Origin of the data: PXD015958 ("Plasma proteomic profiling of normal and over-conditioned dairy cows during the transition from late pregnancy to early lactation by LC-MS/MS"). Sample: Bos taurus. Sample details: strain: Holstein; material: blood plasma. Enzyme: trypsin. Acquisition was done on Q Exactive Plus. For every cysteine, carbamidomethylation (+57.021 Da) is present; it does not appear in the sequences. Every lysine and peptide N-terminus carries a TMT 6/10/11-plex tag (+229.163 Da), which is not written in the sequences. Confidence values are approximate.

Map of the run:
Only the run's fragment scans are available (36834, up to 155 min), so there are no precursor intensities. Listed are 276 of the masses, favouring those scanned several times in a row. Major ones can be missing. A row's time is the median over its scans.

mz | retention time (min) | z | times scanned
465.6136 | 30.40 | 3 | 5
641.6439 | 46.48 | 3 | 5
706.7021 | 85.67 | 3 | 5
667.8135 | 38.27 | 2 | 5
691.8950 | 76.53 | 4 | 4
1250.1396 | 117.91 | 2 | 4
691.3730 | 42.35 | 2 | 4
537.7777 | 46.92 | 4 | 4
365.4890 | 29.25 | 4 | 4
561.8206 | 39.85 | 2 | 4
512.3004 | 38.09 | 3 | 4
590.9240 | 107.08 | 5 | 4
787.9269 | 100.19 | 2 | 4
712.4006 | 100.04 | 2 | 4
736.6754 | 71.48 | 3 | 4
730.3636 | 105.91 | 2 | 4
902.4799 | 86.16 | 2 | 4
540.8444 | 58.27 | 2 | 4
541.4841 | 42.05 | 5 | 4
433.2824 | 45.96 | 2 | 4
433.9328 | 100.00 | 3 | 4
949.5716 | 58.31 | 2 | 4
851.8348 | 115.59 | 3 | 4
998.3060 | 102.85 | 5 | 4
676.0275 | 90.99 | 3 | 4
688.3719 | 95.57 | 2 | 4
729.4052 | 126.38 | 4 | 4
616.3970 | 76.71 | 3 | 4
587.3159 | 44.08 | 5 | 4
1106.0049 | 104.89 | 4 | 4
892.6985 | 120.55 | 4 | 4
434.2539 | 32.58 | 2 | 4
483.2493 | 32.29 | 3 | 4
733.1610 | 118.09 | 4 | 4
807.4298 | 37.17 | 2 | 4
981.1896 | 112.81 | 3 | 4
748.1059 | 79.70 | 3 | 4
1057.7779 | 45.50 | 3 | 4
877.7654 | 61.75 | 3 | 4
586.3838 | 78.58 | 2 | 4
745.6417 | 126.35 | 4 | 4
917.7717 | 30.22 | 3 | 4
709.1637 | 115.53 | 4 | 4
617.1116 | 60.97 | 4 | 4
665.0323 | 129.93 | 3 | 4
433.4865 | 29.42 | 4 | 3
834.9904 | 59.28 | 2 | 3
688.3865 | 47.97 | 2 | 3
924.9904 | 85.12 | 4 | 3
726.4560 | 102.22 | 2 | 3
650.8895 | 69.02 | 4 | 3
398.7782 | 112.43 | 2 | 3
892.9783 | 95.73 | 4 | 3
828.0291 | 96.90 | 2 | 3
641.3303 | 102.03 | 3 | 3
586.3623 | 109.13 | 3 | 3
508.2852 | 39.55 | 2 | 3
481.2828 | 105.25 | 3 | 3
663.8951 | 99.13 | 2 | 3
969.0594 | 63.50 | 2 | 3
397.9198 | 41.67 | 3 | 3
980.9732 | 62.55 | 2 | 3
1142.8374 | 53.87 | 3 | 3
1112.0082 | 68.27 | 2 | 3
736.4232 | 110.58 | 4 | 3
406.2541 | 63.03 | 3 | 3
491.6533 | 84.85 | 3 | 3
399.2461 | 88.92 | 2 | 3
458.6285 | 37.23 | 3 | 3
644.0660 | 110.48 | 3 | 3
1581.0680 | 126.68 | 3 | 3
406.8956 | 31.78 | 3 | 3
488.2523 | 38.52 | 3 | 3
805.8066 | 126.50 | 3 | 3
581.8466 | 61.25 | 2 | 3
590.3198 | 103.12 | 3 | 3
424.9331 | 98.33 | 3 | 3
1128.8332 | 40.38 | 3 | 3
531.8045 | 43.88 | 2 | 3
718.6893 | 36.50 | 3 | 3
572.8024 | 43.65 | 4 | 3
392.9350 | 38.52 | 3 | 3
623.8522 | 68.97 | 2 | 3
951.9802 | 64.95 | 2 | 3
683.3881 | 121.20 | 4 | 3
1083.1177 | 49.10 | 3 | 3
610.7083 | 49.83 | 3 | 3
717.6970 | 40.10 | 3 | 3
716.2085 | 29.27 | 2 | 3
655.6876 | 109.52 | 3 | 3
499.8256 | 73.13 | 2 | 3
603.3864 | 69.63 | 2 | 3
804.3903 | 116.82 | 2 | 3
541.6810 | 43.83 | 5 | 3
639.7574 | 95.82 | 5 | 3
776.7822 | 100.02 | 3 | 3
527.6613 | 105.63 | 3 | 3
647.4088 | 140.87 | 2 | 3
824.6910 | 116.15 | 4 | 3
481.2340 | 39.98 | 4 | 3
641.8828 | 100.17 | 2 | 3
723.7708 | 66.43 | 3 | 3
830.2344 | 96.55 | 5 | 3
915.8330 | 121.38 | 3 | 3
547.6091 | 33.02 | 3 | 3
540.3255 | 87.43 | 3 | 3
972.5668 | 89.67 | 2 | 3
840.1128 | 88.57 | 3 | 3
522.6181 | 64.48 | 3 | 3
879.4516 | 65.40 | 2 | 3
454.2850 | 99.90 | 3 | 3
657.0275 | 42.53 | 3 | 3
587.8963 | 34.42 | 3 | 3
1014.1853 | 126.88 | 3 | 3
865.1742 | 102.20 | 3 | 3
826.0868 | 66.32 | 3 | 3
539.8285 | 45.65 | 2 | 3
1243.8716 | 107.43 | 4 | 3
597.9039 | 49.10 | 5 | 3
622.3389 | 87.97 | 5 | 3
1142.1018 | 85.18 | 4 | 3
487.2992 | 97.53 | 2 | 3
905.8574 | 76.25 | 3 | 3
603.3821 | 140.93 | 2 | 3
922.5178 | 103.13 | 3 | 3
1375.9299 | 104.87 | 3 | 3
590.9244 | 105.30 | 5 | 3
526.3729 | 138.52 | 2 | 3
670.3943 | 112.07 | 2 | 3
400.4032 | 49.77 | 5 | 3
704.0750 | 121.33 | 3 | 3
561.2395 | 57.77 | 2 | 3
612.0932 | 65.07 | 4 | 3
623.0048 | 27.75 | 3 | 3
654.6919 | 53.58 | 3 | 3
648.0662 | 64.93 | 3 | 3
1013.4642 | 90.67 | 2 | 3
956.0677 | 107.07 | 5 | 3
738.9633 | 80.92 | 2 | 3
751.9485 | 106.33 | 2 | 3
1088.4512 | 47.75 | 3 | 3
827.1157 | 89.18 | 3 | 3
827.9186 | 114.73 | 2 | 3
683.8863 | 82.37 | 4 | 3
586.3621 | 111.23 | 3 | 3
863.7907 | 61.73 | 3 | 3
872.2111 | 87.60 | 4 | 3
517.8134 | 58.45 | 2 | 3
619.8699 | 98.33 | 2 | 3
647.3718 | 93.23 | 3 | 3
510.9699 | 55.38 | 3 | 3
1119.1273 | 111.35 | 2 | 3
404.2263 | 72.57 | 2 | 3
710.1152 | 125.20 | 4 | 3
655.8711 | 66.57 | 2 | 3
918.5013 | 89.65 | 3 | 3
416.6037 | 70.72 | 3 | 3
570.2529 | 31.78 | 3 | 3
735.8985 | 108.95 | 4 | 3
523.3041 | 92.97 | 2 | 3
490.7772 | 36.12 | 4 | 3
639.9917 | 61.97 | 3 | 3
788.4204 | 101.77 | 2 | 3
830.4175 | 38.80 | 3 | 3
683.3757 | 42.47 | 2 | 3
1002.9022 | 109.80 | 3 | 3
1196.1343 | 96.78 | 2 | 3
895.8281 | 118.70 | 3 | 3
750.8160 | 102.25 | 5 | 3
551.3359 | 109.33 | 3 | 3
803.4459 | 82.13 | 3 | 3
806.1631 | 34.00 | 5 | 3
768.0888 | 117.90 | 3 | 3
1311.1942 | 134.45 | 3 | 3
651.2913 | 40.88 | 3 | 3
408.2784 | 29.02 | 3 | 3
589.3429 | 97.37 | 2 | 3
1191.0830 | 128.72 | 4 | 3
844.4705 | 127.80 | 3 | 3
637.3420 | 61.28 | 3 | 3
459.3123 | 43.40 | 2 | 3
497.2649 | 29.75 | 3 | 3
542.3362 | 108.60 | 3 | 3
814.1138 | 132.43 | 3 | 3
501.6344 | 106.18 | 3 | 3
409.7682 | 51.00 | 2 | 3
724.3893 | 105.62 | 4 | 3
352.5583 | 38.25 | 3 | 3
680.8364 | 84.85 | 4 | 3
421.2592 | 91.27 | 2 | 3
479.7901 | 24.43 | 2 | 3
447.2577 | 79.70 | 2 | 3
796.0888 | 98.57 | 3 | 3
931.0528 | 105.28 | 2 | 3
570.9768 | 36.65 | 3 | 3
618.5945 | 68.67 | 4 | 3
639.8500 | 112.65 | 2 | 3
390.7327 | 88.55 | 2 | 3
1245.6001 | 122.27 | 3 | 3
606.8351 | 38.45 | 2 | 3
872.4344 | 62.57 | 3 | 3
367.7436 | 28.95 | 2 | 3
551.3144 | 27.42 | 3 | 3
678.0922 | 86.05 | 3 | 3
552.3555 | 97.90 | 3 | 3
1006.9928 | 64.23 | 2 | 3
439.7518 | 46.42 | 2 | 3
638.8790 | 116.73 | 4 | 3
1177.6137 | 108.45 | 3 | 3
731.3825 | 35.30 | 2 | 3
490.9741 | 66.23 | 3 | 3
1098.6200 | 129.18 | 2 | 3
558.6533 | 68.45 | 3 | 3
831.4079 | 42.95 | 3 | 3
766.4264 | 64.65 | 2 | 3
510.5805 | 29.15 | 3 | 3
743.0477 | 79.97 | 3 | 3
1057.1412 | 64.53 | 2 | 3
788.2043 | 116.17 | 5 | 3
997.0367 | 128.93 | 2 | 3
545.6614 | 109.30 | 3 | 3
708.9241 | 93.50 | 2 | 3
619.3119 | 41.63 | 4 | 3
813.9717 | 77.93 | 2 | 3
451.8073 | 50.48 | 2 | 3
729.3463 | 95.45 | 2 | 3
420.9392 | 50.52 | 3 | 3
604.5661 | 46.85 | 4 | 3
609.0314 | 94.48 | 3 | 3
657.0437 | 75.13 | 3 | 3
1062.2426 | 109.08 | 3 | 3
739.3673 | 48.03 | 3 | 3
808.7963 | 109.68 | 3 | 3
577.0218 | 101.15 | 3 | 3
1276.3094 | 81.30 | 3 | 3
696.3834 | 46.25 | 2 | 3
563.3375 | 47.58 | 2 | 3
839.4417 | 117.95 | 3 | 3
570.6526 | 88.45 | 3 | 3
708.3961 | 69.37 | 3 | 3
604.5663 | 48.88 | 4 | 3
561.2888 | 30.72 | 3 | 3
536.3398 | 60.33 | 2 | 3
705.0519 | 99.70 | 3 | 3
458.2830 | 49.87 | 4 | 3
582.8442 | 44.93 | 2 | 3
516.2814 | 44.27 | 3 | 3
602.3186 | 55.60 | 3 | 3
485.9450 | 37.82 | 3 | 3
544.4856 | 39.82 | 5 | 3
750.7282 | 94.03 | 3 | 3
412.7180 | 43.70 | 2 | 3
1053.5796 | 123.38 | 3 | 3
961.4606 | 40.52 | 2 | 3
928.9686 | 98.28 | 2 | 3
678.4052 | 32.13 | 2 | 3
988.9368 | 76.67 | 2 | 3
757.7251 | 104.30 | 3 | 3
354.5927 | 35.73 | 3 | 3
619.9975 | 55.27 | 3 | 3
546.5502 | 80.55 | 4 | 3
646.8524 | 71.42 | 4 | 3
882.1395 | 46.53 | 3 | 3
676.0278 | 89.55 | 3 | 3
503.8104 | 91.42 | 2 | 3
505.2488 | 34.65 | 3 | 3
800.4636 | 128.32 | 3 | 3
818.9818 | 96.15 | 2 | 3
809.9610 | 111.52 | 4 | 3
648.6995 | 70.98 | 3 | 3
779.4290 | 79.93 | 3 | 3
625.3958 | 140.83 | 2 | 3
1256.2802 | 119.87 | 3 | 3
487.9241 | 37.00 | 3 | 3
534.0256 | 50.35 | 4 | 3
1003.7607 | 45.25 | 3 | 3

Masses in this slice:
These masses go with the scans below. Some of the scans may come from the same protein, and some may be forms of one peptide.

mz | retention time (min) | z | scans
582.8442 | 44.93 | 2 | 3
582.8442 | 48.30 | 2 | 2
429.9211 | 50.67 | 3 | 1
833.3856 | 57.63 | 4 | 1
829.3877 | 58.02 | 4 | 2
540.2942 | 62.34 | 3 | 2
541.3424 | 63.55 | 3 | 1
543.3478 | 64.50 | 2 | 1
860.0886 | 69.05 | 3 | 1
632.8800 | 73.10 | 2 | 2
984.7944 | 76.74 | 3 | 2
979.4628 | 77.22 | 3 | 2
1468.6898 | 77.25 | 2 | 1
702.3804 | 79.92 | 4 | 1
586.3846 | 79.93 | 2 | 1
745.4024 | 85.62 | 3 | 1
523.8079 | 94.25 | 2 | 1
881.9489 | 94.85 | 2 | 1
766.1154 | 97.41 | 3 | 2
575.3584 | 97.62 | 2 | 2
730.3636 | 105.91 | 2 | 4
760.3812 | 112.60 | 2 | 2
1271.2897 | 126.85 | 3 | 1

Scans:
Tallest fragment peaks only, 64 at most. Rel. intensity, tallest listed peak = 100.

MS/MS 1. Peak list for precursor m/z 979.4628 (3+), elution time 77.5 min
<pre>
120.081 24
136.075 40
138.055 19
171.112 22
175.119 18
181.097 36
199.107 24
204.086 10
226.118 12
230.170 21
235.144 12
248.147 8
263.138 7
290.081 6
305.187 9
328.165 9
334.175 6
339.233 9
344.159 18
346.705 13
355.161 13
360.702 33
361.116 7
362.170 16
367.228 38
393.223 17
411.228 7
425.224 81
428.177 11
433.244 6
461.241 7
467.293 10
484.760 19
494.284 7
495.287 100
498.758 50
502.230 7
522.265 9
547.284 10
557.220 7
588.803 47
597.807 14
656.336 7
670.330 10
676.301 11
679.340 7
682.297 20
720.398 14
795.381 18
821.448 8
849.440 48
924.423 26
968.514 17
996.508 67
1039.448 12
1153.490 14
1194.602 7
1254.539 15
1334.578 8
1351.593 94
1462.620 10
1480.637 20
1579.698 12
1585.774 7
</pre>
Annotation:
175.119  y1
393.223  y3
522.265  y4
682.297  y5
795.381  y6
924.423  y7
1039.448  y8
1153.490  y9
1254.539  y10
1351.593  y11
676.301  y11++
1480.637  y12
1579.698  y13
367.228  b1
495.287  b2
248.147  b2++
720.398  b4
360.702  b4++
849.440  b5
425.224  b5++
996.508  b6
498.758  b6++
547.284  b7++
1194.602  b8
597.807  b8++
679.340  b9++
1585.774  b11
1462.620  y12-H2O
588.803  b8-H2O++
670.330  b9-H2O++
339.233  a1
467.293  a2
821.448  a5
968.514  a6
171.112  PT-CO internal
181.097  PT-H2O internal
199.107  PT internal
226.118  QP internal
235.144  YV-CO internal
263.138  YV internal
290.081  CE internal
344.159  PTY-H2O internal
355.161  PQE internal
361.116  CEA internal
362.170  PTY internal
428.177  PTND internal
461.241  PTYV internal
502.230  PQEF internal
557.220  PTNDE internal
120.081  imm. F
136.075  imm. Y
230.170  whole tag
Candidate: HQPQEFPTYVEPTNDEICEAFR 0.99

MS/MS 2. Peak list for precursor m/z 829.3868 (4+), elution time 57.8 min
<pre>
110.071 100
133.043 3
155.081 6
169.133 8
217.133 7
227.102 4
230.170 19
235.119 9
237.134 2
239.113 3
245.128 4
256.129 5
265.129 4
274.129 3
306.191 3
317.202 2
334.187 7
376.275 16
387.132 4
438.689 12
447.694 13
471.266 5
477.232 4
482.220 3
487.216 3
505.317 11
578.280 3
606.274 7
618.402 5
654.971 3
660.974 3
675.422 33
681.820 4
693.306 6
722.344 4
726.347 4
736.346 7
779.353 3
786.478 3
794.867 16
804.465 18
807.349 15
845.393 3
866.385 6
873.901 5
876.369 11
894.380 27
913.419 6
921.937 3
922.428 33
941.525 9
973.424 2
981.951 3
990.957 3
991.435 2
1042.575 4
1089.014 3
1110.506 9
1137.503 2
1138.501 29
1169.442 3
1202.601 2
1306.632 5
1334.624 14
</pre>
Annotation:
376.275  y1
505.317  y2
618.402  y3
675.422  y4
804.465  y5
941.525  y6
471.266  y6++
1042.575  y7
1202.601  y8
681.820  y9++
794.867  y11++
845.393  y12++
873.901  y13++
922.428  y14++
990.957  y15++
660.974  y15+++
1089.014  y17++
726.347  y17+++
317.202  b1
477.232  b2
606.274  b3
693.306  b4
807.349  b5
894.380  b6
991.435  b7
1138.501  b8
1334.624  b10
736.346  b11++
913.419  y14-H2O++
981.951  y15-H2O++
876.369  b6-H2O
973.424  b7-H2O
578.280  a3
779.353  a5
866.385  a6
1110.506  a8
1306.632  a10
155.081  PG internal
217.133  PF-CO internal
227.102  PE internal
235.119  HP internal
237.134  VH internal
239.113  TH internal
245.128  PF internal
256.129  PGT internal
334.187  PVH internal
387.132  PEC internal
482.220  PGTPE internal
110.071  imm. H
133.043  imm. C(cam)
230.170  whole tag
Candidate: SCESNSPFPVHPGTPECCTHEGLEK 0.99

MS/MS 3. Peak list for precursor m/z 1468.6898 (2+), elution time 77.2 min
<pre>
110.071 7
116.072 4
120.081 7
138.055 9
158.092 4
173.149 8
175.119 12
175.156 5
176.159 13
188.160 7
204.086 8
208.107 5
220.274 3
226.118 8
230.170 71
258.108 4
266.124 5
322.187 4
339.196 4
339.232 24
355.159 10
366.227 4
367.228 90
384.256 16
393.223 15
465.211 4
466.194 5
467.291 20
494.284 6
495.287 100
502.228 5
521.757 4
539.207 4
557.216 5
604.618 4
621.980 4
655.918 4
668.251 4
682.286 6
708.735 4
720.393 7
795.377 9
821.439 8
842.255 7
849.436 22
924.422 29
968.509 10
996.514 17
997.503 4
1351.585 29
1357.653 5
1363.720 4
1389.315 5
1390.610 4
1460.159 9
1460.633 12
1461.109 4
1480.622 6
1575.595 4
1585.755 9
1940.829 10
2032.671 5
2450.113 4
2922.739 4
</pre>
The same neutral mass as scan 1, in a different charge state and at about the same time. Shared peaks include that scan's b11, y1, y3, y5, y6, y7, y11 and y12.
Annotation:
175.119  y1
322.187  y2
393.223  y3
682.286  y5
795.377  y6
924.422  y7
1351.585  y11
1480.622  y12
1940.829  y16
367.228  b1
495.287  b2
720.393  b4
849.436  b5
996.514  b6
1357.653  b9
1585.755  b11
158.092  y1-NH3
339.232  a1
467.291  a2
821.439  a5
968.509  a6
1460.159  precursor-NH3++
226.118  QP internal
258.108  QE internal
355.159  PQE internal
502.228  PQEF internal
557.216  PTNDE internal
110.071  imm. H
120.081  imm. F
230.170  whole tag
Candidate: HQPQEFPTYVEPTNDEICEAFR 0.99

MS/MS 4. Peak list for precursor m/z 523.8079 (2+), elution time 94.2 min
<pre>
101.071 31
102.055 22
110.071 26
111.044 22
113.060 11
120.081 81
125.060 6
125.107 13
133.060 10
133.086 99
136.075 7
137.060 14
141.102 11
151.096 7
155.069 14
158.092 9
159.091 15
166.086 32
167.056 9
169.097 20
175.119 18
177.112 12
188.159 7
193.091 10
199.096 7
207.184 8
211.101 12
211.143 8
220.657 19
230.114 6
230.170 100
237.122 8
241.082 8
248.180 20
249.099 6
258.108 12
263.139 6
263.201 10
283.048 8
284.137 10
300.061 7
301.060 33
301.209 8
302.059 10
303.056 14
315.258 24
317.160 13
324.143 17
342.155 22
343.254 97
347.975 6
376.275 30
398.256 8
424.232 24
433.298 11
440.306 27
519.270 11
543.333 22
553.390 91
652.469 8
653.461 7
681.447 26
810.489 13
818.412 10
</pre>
Annotation:
166.086  y1
237.122  y2
343.254  b1
440.306  b2
553.390  b3
681.447  b4
810.489  b5
315.258  a1
101.071  imm. Q
102.055  imm. E
120.081  imm. F
230.170  whole tag
Candidate: LPIQEAF 0.98

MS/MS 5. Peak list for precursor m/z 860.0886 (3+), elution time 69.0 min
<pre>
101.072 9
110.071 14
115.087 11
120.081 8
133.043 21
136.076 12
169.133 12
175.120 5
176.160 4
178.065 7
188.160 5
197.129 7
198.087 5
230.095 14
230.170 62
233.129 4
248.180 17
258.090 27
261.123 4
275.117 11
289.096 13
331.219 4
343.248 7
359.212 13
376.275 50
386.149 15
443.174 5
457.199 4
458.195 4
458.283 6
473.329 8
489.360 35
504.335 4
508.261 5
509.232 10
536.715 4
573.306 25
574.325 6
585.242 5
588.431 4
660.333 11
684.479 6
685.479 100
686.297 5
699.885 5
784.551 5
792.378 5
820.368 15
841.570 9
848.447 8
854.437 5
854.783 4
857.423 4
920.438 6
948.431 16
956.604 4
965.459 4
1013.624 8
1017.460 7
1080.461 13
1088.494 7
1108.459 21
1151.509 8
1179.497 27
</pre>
Annotation: none
Candidate: unknown

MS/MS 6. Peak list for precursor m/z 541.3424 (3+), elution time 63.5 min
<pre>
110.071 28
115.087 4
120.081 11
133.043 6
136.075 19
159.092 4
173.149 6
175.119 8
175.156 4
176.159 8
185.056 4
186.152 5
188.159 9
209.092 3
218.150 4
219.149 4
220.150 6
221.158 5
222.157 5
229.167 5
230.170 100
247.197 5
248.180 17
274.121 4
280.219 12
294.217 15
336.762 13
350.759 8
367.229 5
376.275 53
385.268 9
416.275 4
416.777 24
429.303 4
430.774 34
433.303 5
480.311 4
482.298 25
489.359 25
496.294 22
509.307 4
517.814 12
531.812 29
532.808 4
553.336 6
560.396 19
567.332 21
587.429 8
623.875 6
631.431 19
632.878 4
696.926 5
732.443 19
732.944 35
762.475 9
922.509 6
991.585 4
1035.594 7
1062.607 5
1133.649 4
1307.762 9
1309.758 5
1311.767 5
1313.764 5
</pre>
Annotation:
376.275  y1
489.359  y2
560.396  y3
631.431  y4
762.475  y5
922.509  y6
1035.594  y7
587.429  b1
294.217  b1++
350.759  b2++
430.774  b3++
991.585  b4
496.294  b4++
1062.607  b5
531.812  b5++
1133.649  b6
567.332  b6++
623.875  b7++
274.121  MAA internal
133.043  imm. C(cam)
230.170  whole tag
Candidate: KLCMAALK 0.99

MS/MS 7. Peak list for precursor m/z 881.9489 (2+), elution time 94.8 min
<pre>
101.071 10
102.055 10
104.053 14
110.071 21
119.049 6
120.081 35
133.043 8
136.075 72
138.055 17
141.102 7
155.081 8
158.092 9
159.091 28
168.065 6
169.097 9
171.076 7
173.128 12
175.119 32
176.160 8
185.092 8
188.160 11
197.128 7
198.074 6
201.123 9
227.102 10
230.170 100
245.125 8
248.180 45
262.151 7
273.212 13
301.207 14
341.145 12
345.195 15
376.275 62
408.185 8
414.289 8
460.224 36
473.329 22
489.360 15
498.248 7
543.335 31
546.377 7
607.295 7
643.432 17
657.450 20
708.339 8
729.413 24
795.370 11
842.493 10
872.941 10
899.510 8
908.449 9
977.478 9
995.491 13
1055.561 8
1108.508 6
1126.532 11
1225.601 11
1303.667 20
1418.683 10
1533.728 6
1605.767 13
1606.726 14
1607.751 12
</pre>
Annotation:
175.119  y1
262.151  y2
1055.561  y9
1303.667  y11
1418.683  y12
345.195  b1
460.224  b2
607.295  b3
708.339  b4
795.370  b5
908.449  b6
995.491  b7
1126.532  b8
1225.601  b9
158.092  y1-NH3
245.125  y2-NH3
408.185  y3-NH3
977.478  b7-H2O
1108.508  b8-H2O
872.941  precursor-H2O++
104.053  imm. M
120.081  imm. F
136.075  imm. Y
230.170  whole tag
Candidate: DDFTSLSMVLYSR 0.99

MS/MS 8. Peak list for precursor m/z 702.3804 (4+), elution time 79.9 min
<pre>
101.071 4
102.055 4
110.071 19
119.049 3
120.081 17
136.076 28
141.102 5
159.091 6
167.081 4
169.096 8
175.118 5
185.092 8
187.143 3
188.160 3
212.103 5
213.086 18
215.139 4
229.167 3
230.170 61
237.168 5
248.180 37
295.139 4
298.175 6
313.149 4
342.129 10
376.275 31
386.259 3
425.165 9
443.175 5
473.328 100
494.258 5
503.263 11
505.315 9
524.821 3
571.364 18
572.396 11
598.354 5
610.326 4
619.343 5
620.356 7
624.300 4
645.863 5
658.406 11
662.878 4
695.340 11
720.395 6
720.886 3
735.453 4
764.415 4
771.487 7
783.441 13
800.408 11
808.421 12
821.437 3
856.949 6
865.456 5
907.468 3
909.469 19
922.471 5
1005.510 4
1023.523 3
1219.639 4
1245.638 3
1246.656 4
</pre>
Annotation: none
Candidate: no confident match

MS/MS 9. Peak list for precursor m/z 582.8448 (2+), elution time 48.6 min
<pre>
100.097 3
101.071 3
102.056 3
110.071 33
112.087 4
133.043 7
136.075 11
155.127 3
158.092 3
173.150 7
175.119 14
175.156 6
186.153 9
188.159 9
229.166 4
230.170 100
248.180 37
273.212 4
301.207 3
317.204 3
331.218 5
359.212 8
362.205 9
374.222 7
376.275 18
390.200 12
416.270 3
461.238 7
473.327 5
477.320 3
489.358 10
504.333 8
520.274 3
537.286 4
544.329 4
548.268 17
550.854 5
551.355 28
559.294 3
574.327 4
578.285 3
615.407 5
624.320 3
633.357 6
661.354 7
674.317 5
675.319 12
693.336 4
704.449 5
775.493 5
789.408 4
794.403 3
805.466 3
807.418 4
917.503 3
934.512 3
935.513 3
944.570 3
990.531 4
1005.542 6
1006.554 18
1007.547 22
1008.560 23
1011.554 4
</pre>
Annotation: none
Candidate: none found

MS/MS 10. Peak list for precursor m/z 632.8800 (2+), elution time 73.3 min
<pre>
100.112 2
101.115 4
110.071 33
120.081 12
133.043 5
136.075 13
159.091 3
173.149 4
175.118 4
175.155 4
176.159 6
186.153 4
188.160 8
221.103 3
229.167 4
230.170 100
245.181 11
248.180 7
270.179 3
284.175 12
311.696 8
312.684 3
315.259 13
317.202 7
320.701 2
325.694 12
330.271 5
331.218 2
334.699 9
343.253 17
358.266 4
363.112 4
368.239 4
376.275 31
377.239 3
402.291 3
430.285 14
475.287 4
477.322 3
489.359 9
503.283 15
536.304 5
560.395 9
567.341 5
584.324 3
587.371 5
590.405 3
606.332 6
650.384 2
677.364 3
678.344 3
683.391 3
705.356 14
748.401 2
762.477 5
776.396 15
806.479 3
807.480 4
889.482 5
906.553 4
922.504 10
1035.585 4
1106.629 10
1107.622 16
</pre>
Against scan 6, this peptide measures about 357.26 Da lighter. Shared peaks include that scan's y1, y2, y3, y5 and y6. Moved by the same mass: that scan's b5 to 705.356 (b4 here), b6 to 776.396 (b5 here).
Annotation:
376.275  y1
489.359  y2
560.395  y3
762.477  y5
922.504  y6
343.253  b1
503.283  b2
705.356  b4
776.396  b5
889.482  b6
358.266  y1-H2O
315.259  a1
475.287  a2
606.332  a3
677.364  a4
748.401  a5
363.112  CMA internal
133.043  imm. C(cam)
230.170  whole tag
Candidate: LCMAALK 0.95

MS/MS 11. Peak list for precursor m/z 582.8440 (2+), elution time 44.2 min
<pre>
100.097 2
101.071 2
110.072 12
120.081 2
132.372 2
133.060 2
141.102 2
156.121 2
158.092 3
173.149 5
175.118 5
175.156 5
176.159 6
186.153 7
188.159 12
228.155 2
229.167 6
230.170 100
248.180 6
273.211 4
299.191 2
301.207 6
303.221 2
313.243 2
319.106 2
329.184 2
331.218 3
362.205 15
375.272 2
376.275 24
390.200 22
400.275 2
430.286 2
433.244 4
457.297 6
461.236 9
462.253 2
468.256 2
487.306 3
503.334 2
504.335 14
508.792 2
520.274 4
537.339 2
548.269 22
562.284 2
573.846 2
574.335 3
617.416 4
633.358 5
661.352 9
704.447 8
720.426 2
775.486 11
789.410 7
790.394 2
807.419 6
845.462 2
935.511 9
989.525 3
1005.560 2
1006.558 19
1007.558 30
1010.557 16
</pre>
Annotation: none
Candidate: no reliable match

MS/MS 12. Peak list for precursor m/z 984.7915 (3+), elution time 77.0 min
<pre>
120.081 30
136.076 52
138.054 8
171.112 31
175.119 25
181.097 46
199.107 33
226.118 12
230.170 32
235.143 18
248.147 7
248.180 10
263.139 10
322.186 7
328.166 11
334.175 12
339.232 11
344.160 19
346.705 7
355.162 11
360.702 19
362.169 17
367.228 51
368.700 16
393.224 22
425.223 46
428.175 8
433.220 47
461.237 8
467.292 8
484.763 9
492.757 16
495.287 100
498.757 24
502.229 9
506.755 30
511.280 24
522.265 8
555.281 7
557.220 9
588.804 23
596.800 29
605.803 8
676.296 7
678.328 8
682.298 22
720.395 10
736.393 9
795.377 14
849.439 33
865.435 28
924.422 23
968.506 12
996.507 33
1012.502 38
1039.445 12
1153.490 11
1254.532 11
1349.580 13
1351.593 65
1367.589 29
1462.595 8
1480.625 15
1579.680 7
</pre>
Annotation:
175.119  y1
322.186  y2
393.224  y3
522.265  y4
682.298  y5
795.377  y6
924.422  y7
1039.445  y8
1153.490  y9
1254.532  y10
1351.593  y11
676.296  y11++
1480.625  y12
367.228  b1
495.287  b2
248.147  b2++
736.393  b4
368.700  b4++
865.435  b5
433.220  b5++
1012.502  b6
506.755  b6++
555.281  b7++
605.803  b8++
596.800  b8-H2O++
678.328  b9-H2O++
339.232  a1
467.292  a2
171.112  PT-CO internal
181.097  PT-H2O internal
199.107  PT internal
235.143  YV-CO internal
263.139  YV internal
344.160  PTY-H2O internal
362.169  PTY internal
428.175  PTND internal
461.237  PTYV internal
502.229  QEFP internal
557.220  PTNDE internal
120.081  imm. F
136.076  imm. Y
230.170  whole tag
Candidate: HQP[+15.9949]QEFPTYVEPTNDEICEAFR 0.45; HQPQEFP[+15.9949]TYVEPTNDEICEAFR 0.25

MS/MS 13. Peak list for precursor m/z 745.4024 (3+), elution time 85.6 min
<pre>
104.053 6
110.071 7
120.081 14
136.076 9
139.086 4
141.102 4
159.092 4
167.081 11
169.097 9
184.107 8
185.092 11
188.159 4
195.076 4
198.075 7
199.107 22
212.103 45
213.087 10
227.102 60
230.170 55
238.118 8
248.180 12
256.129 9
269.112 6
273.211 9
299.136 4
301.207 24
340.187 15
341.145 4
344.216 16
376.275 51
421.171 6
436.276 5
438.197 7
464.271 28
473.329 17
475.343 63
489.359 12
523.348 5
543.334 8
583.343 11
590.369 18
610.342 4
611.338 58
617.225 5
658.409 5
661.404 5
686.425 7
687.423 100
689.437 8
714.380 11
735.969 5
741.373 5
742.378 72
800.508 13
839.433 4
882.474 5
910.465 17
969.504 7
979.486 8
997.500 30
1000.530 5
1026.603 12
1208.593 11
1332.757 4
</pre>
Annotation:
376.275  y1
475.343  y2
590.369  y3
687.423  y4
344.216  y4++
800.508  y5
1026.603  y7
301.207  b1
464.271  b2
611.338  b3
742.378  b4
839.433  b5
910.465  b6
997.500  b7
1208.593  b9
610.342  y9-H2O++
979.486  b7-H2O
273.211  a1
436.276  a2
583.343  a3
714.380  a4
882.474  a6
969.504  a7
141.102  PA-CO internal
167.081  SP-H2O internal
169.097  PA internal
184.107  PN-CO internal
185.092  SP internal
199.107  PE-CO internal
212.103  PN internal
213.087  PD internal
227.102  PE internal
238.118  PAS-H2O internal
256.129  PAS internal
299.136  SPN internal
340.187  PEL internal
341.145  NPE internal
438.197  PNPE internal
104.053  imm. M
120.081  imm. F
136.076  imm. Y
230.170  whole tag
Candidate: AYFMPASPNPELPDVK 0.99

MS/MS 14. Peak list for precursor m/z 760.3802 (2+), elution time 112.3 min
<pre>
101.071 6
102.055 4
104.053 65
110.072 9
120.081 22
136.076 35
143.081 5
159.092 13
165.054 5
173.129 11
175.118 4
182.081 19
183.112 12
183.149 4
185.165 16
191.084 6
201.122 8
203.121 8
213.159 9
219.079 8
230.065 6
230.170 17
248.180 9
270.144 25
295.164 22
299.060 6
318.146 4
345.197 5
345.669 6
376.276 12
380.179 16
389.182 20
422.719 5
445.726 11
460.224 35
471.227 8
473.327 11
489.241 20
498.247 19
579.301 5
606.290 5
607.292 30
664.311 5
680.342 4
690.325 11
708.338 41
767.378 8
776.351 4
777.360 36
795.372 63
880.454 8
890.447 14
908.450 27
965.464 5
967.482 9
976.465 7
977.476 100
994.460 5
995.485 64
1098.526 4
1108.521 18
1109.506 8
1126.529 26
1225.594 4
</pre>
Relative to scan 7, this peptide measures about 243.14 Da lighter. The peaks in common include that scan's b2, b3, b4, b5, b6, b7, b8 and b9.
Annotation:
182.081  y1
295.164  y2
345.197  b1
460.224  b2
607.292  b3
708.338  b4
795.372  b5
908.450  b6
995.485  b7
1126.529  b8
1225.594  b9
690.325  b4-H2O
777.360  b5-H2O
890.447  b6-H2O
977.476  b7-H2O
1108.521  b8-H2O
579.301  a3
680.342  a4
767.378  a5
880.454  a6
1098.526  a8
173.129  SL-CO internal
183.112  SL-H2O internal
185.165  VL-CO internal
191.084  SM-CO internal
201.122  SL internal
213.159  VL internal
219.079  SM internal
318.146  SMV internal
104.053  imm. M
120.081  imm. F
136.076  imm. Y
230.170  whole tag
Candidate: DDFTSLSMVLY 0.99

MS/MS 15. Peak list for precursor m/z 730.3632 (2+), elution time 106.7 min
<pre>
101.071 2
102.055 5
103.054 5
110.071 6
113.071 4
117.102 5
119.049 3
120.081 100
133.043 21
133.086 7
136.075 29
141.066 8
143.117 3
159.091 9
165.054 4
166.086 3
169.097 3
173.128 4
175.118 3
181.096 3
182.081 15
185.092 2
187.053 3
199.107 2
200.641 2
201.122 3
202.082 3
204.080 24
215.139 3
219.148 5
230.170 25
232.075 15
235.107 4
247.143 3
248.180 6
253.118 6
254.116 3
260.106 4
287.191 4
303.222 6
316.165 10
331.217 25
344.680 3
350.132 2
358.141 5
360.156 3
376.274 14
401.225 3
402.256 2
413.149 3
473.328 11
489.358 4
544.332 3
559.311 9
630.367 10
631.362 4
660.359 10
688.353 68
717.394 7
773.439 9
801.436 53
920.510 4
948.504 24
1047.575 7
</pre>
Annotation:
182.081  y1
253.118  y2
413.149  y3
331.217  b1
559.311  b3
688.353  b4
801.436  b5
948.504  b6
1047.575  b7
235.107  y2-H2O
303.222  a1
660.359  a4
773.439  a5
920.510  a6
204.080  CA-CO internal
219.148  FV-CO internal
232.075  CA internal
247.143  FV internal
260.106  VC internal
358.141  PME internal
102.055  imm. E
120.081  imm. F
133.043  imm. C(cam)
136.075  imm. Y
230.170  whole tag
Candidate: TPMEIFVCAY 0.99

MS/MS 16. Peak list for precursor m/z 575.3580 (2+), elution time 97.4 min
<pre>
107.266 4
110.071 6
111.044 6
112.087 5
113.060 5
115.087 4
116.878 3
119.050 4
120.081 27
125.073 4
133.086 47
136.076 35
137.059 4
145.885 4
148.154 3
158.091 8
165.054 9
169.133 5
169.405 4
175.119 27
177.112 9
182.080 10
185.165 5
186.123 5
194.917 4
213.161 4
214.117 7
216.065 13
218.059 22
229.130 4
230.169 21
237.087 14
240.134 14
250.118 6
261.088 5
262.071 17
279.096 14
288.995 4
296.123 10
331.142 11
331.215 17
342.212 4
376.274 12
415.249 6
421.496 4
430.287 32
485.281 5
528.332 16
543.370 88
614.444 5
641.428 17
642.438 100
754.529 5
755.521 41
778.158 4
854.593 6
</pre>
Annotation:
182.080  y1
296.123  y2
331.215  b1
430.287  b2
543.370  b3
642.438  b4
755.521  b5
854.593  b6
279.096  y2-NH3
614.444  a4
185.165  VL-CO internal
186.123  VN-CO internal
213.161  VL internal
214.117  VN internal
136.076  imm. Y
230.169  whole tag
Candidate: TVLVLVNY 0.99

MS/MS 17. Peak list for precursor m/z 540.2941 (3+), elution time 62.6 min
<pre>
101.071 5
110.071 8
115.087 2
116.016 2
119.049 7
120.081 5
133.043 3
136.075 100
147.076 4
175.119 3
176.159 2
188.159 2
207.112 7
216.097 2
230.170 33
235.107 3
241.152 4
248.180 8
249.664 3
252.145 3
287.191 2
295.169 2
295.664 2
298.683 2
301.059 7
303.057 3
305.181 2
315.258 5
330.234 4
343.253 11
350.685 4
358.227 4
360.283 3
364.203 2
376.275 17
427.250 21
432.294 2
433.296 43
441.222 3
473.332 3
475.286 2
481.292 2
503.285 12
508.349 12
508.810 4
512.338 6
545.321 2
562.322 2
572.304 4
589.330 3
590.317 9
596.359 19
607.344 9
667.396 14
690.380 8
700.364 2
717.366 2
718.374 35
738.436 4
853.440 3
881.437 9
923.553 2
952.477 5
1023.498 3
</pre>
Annotation:
376.275  y1
433.296  y2
596.359  y3
298.683  y3++
667.396  y4
738.436  y5
343.253  b1
503.285  b2
590.317  b3
718.374  b4
881.437  b5
952.477  b6
572.304  b3-H2O
700.364  b4-H2O
315.258  a1
475.286  a2
562.322  a3
690.380  a4
853.440  a5
207.112  YA-CO internal
216.097  SQ internal
235.107  YA internal
101.071  imm. Q
133.043  imm. C(cam)
136.075  imm. Y
230.170  whole tag
Candidate: ICSQYAAYGK 0.99

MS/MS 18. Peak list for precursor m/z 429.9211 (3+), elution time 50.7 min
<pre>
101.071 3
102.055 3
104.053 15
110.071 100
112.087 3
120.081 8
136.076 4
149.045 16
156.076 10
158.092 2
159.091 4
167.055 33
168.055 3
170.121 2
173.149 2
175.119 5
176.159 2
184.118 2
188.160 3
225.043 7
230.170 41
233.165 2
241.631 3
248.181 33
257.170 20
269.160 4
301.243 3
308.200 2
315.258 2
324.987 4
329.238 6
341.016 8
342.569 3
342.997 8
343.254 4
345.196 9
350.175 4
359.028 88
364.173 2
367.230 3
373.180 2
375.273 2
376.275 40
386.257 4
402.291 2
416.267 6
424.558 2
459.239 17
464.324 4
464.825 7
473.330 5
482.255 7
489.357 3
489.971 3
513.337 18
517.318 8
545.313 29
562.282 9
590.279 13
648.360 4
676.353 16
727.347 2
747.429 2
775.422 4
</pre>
Annotation:
376.275  y1
513.337  y2
257.170  y2++
329.238  b1
416.267  b2
545.313  b3
676.353  b4
775.422  b5
301.243  a1
517.318  a3
648.360  a4
747.429  a5
102.055  imm. E
104.053  imm. M
110.071  imm. H
230.170  whole tag
Candidate: VSEMVHK 0.99

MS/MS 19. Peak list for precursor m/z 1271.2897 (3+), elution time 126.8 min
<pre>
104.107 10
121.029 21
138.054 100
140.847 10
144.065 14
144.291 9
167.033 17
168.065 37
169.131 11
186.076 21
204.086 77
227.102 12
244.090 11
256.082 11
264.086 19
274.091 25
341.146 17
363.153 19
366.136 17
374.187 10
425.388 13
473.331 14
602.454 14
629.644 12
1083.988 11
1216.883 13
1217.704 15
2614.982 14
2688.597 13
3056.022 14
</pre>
Annotation: none
Candidate: unknown

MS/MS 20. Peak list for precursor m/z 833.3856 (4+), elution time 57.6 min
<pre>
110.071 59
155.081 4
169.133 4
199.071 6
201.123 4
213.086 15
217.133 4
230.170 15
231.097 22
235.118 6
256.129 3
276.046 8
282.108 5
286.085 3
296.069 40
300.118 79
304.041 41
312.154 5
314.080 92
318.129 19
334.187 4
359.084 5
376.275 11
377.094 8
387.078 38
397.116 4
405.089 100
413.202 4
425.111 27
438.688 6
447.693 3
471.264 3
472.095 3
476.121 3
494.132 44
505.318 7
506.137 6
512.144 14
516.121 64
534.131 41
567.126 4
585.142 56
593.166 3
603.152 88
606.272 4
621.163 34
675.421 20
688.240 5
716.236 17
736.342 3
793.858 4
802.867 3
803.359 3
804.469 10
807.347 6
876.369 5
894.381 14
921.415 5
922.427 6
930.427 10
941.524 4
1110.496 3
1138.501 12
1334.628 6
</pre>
Compared with scan 2, the neutral mass is about 16.00 Da heavier. Shared peaks include that scan's b10, b11++, y1, y2, y4, y5, y6 and y6++. Moved by the same mass, divided by the ion's charge: that scan's y14++ to 930.427.
Annotation:
376.275  y1
505.318  y2
675.421  y4
804.469  y5
941.524  y6
471.264  y6++
930.427  y14++
606.272  b3
807.347  b5
894.381  b6
1138.501  b8
1334.628  b10
736.342  b11++
921.415  y14-H2O++
876.369  b6-H2O
110.071  imm. H
230.170  whole tag
Candidate: SCESNSPFPVHP[+15.9949]GTPECCTHEGLEK 0.50; SCESNSPFPVHPGTP[+15.9949]ECCTHEGLEK 0.20

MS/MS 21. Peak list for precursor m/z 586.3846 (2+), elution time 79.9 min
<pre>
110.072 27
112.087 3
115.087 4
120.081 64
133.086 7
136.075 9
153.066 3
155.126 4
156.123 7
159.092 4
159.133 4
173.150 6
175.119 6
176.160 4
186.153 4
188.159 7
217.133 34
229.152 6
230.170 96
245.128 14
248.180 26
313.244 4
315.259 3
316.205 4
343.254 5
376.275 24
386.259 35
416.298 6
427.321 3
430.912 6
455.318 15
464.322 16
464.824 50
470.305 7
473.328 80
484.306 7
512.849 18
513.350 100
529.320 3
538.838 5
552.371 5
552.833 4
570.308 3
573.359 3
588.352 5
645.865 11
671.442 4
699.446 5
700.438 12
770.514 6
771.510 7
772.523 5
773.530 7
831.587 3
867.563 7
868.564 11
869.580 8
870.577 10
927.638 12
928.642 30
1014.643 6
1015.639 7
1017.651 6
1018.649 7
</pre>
Annotation:
376.275  y1
473.328  y2
343.254  b1
513.350  b3
455.318  y2-H2O
315.259  a1
230.170  whole tag
Candidate: IGIQGPK as its M+1 isotope 0.85

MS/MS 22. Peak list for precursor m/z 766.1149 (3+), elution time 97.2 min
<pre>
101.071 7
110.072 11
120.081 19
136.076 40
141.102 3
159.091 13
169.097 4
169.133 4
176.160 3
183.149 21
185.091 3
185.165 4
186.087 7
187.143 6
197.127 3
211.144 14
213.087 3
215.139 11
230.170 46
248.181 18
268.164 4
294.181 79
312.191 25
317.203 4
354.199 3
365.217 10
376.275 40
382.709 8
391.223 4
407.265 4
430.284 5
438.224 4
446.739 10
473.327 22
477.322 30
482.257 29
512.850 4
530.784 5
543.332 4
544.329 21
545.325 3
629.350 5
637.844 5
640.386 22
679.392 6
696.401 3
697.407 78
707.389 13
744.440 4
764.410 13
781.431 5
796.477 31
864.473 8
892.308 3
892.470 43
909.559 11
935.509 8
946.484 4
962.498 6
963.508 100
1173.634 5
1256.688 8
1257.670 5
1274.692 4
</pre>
Annotation:
376.275  y1
477.322  y2
640.386  y3
697.407  y4
796.477  y5
909.559  y6
317.203  b1
430.284  b2
544.329  b3
707.389  b4
764.410  b5
892.470  b6
963.508  b7
1173.634  b9
1274.692  b10
679.392  y4-H2O
946.484  b7-NH3
1256.688  b10-H2O
1257.670  b10-NH3
864.473  a6
935.509  a7
141.102  AP-CO internal
169.097  AP internal
183.149  PL-CO internal
186.087  GQ internal
187.143  LT-CO internal
197.127  LT-H2O internal
211.144  PL internal
215.139  LT internal
294.181  PLT-H2O internal
312.191  PLT internal
101.071  imm. Q
136.076  imm. Y
230.170  whole tag
Candidate: SINYGQAPLTLLVGYTK 0.99

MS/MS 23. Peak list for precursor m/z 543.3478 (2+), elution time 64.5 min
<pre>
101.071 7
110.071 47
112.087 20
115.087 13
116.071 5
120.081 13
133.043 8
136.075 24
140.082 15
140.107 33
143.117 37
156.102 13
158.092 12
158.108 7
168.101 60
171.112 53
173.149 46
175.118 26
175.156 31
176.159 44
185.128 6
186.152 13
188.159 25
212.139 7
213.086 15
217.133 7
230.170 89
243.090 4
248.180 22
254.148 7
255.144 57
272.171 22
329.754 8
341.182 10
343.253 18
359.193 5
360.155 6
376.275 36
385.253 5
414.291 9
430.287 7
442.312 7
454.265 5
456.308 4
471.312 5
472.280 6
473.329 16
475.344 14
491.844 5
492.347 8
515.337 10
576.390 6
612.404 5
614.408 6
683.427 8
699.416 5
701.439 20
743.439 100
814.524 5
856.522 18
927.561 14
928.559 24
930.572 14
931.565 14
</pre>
Annotation:
175.118  y1
272.171  y2
743.439  y7
343.253  b1
414.291  b2
614.408  b4
814.524  b6
158.092  y1-NH3
255.144  y2-NH3
473.329  a3
112.087  imm. R-NH3
230.170  whole tag
Candidate: LASLLSPR 0.45; VTIASLPR 0.15

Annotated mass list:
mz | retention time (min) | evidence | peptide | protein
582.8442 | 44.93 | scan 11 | unknown | -
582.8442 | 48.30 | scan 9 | unknown | -
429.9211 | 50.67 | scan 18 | VSEMVHK | SERPINA5
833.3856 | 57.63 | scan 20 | SCESNSPFPVHP[+15.9949]GTPECCTHEGLEK (uncertain) | GC, if the peptide is right
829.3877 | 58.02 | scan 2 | SCESNSPFPVHPGTPECCTHEGLEK | GC
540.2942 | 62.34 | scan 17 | ICSQYAAYGK | GC
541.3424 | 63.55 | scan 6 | KLCMAALK | GC
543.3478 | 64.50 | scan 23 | LASLLSPR (only a guess) | -
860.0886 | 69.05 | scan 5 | unknown | -
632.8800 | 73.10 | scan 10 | LCMAALK | GC
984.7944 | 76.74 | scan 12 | HQP[+15.9949]QEFPTYVEPTNDEICEAFR (only a guess) | GC, if the peptide is right
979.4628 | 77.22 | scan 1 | HQPQEFPTYVEPTNDEICEAFR | GC
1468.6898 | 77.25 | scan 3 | HQPQEFPTYVEPTNDEICEAFR | GC
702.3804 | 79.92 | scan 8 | unknown | -
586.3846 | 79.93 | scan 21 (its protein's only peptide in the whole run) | IGIQGPK as its M+1 isotope | COL20A1 (rests on one peptide)
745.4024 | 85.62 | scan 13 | AYFMPASPNPELPDVK | GC
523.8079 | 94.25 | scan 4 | LPIQEAF | SERPINA5
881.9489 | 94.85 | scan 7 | DDFTSLSMVLYSR | a variant or close relative of GC
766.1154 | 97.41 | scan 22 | SINYGQAPLTLLVGYTK | GC
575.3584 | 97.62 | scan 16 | TVLVLVNY | SERPINA3-5
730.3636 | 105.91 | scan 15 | TPMEIFVCAY | GC
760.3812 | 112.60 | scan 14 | DDFTSLSMVLY | a variant or close relative of GC
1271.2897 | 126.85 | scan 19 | unknown | -

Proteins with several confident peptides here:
- Scans 1, 2, 3, 6, 7, 10, 13, 14, 15, 17 and 22: 10 peptides of Vitamin D-binding protein (GC, Q3MHN5) or of its close relatives. Scans 12 and 20 may belong here too.
- Scans 4 and 18: 2 peptides of Plasma serine protease inhibitor (SERPINA5, Q9N2I2). These scans cover residues 135-141 and 340-346 of its 404 residues.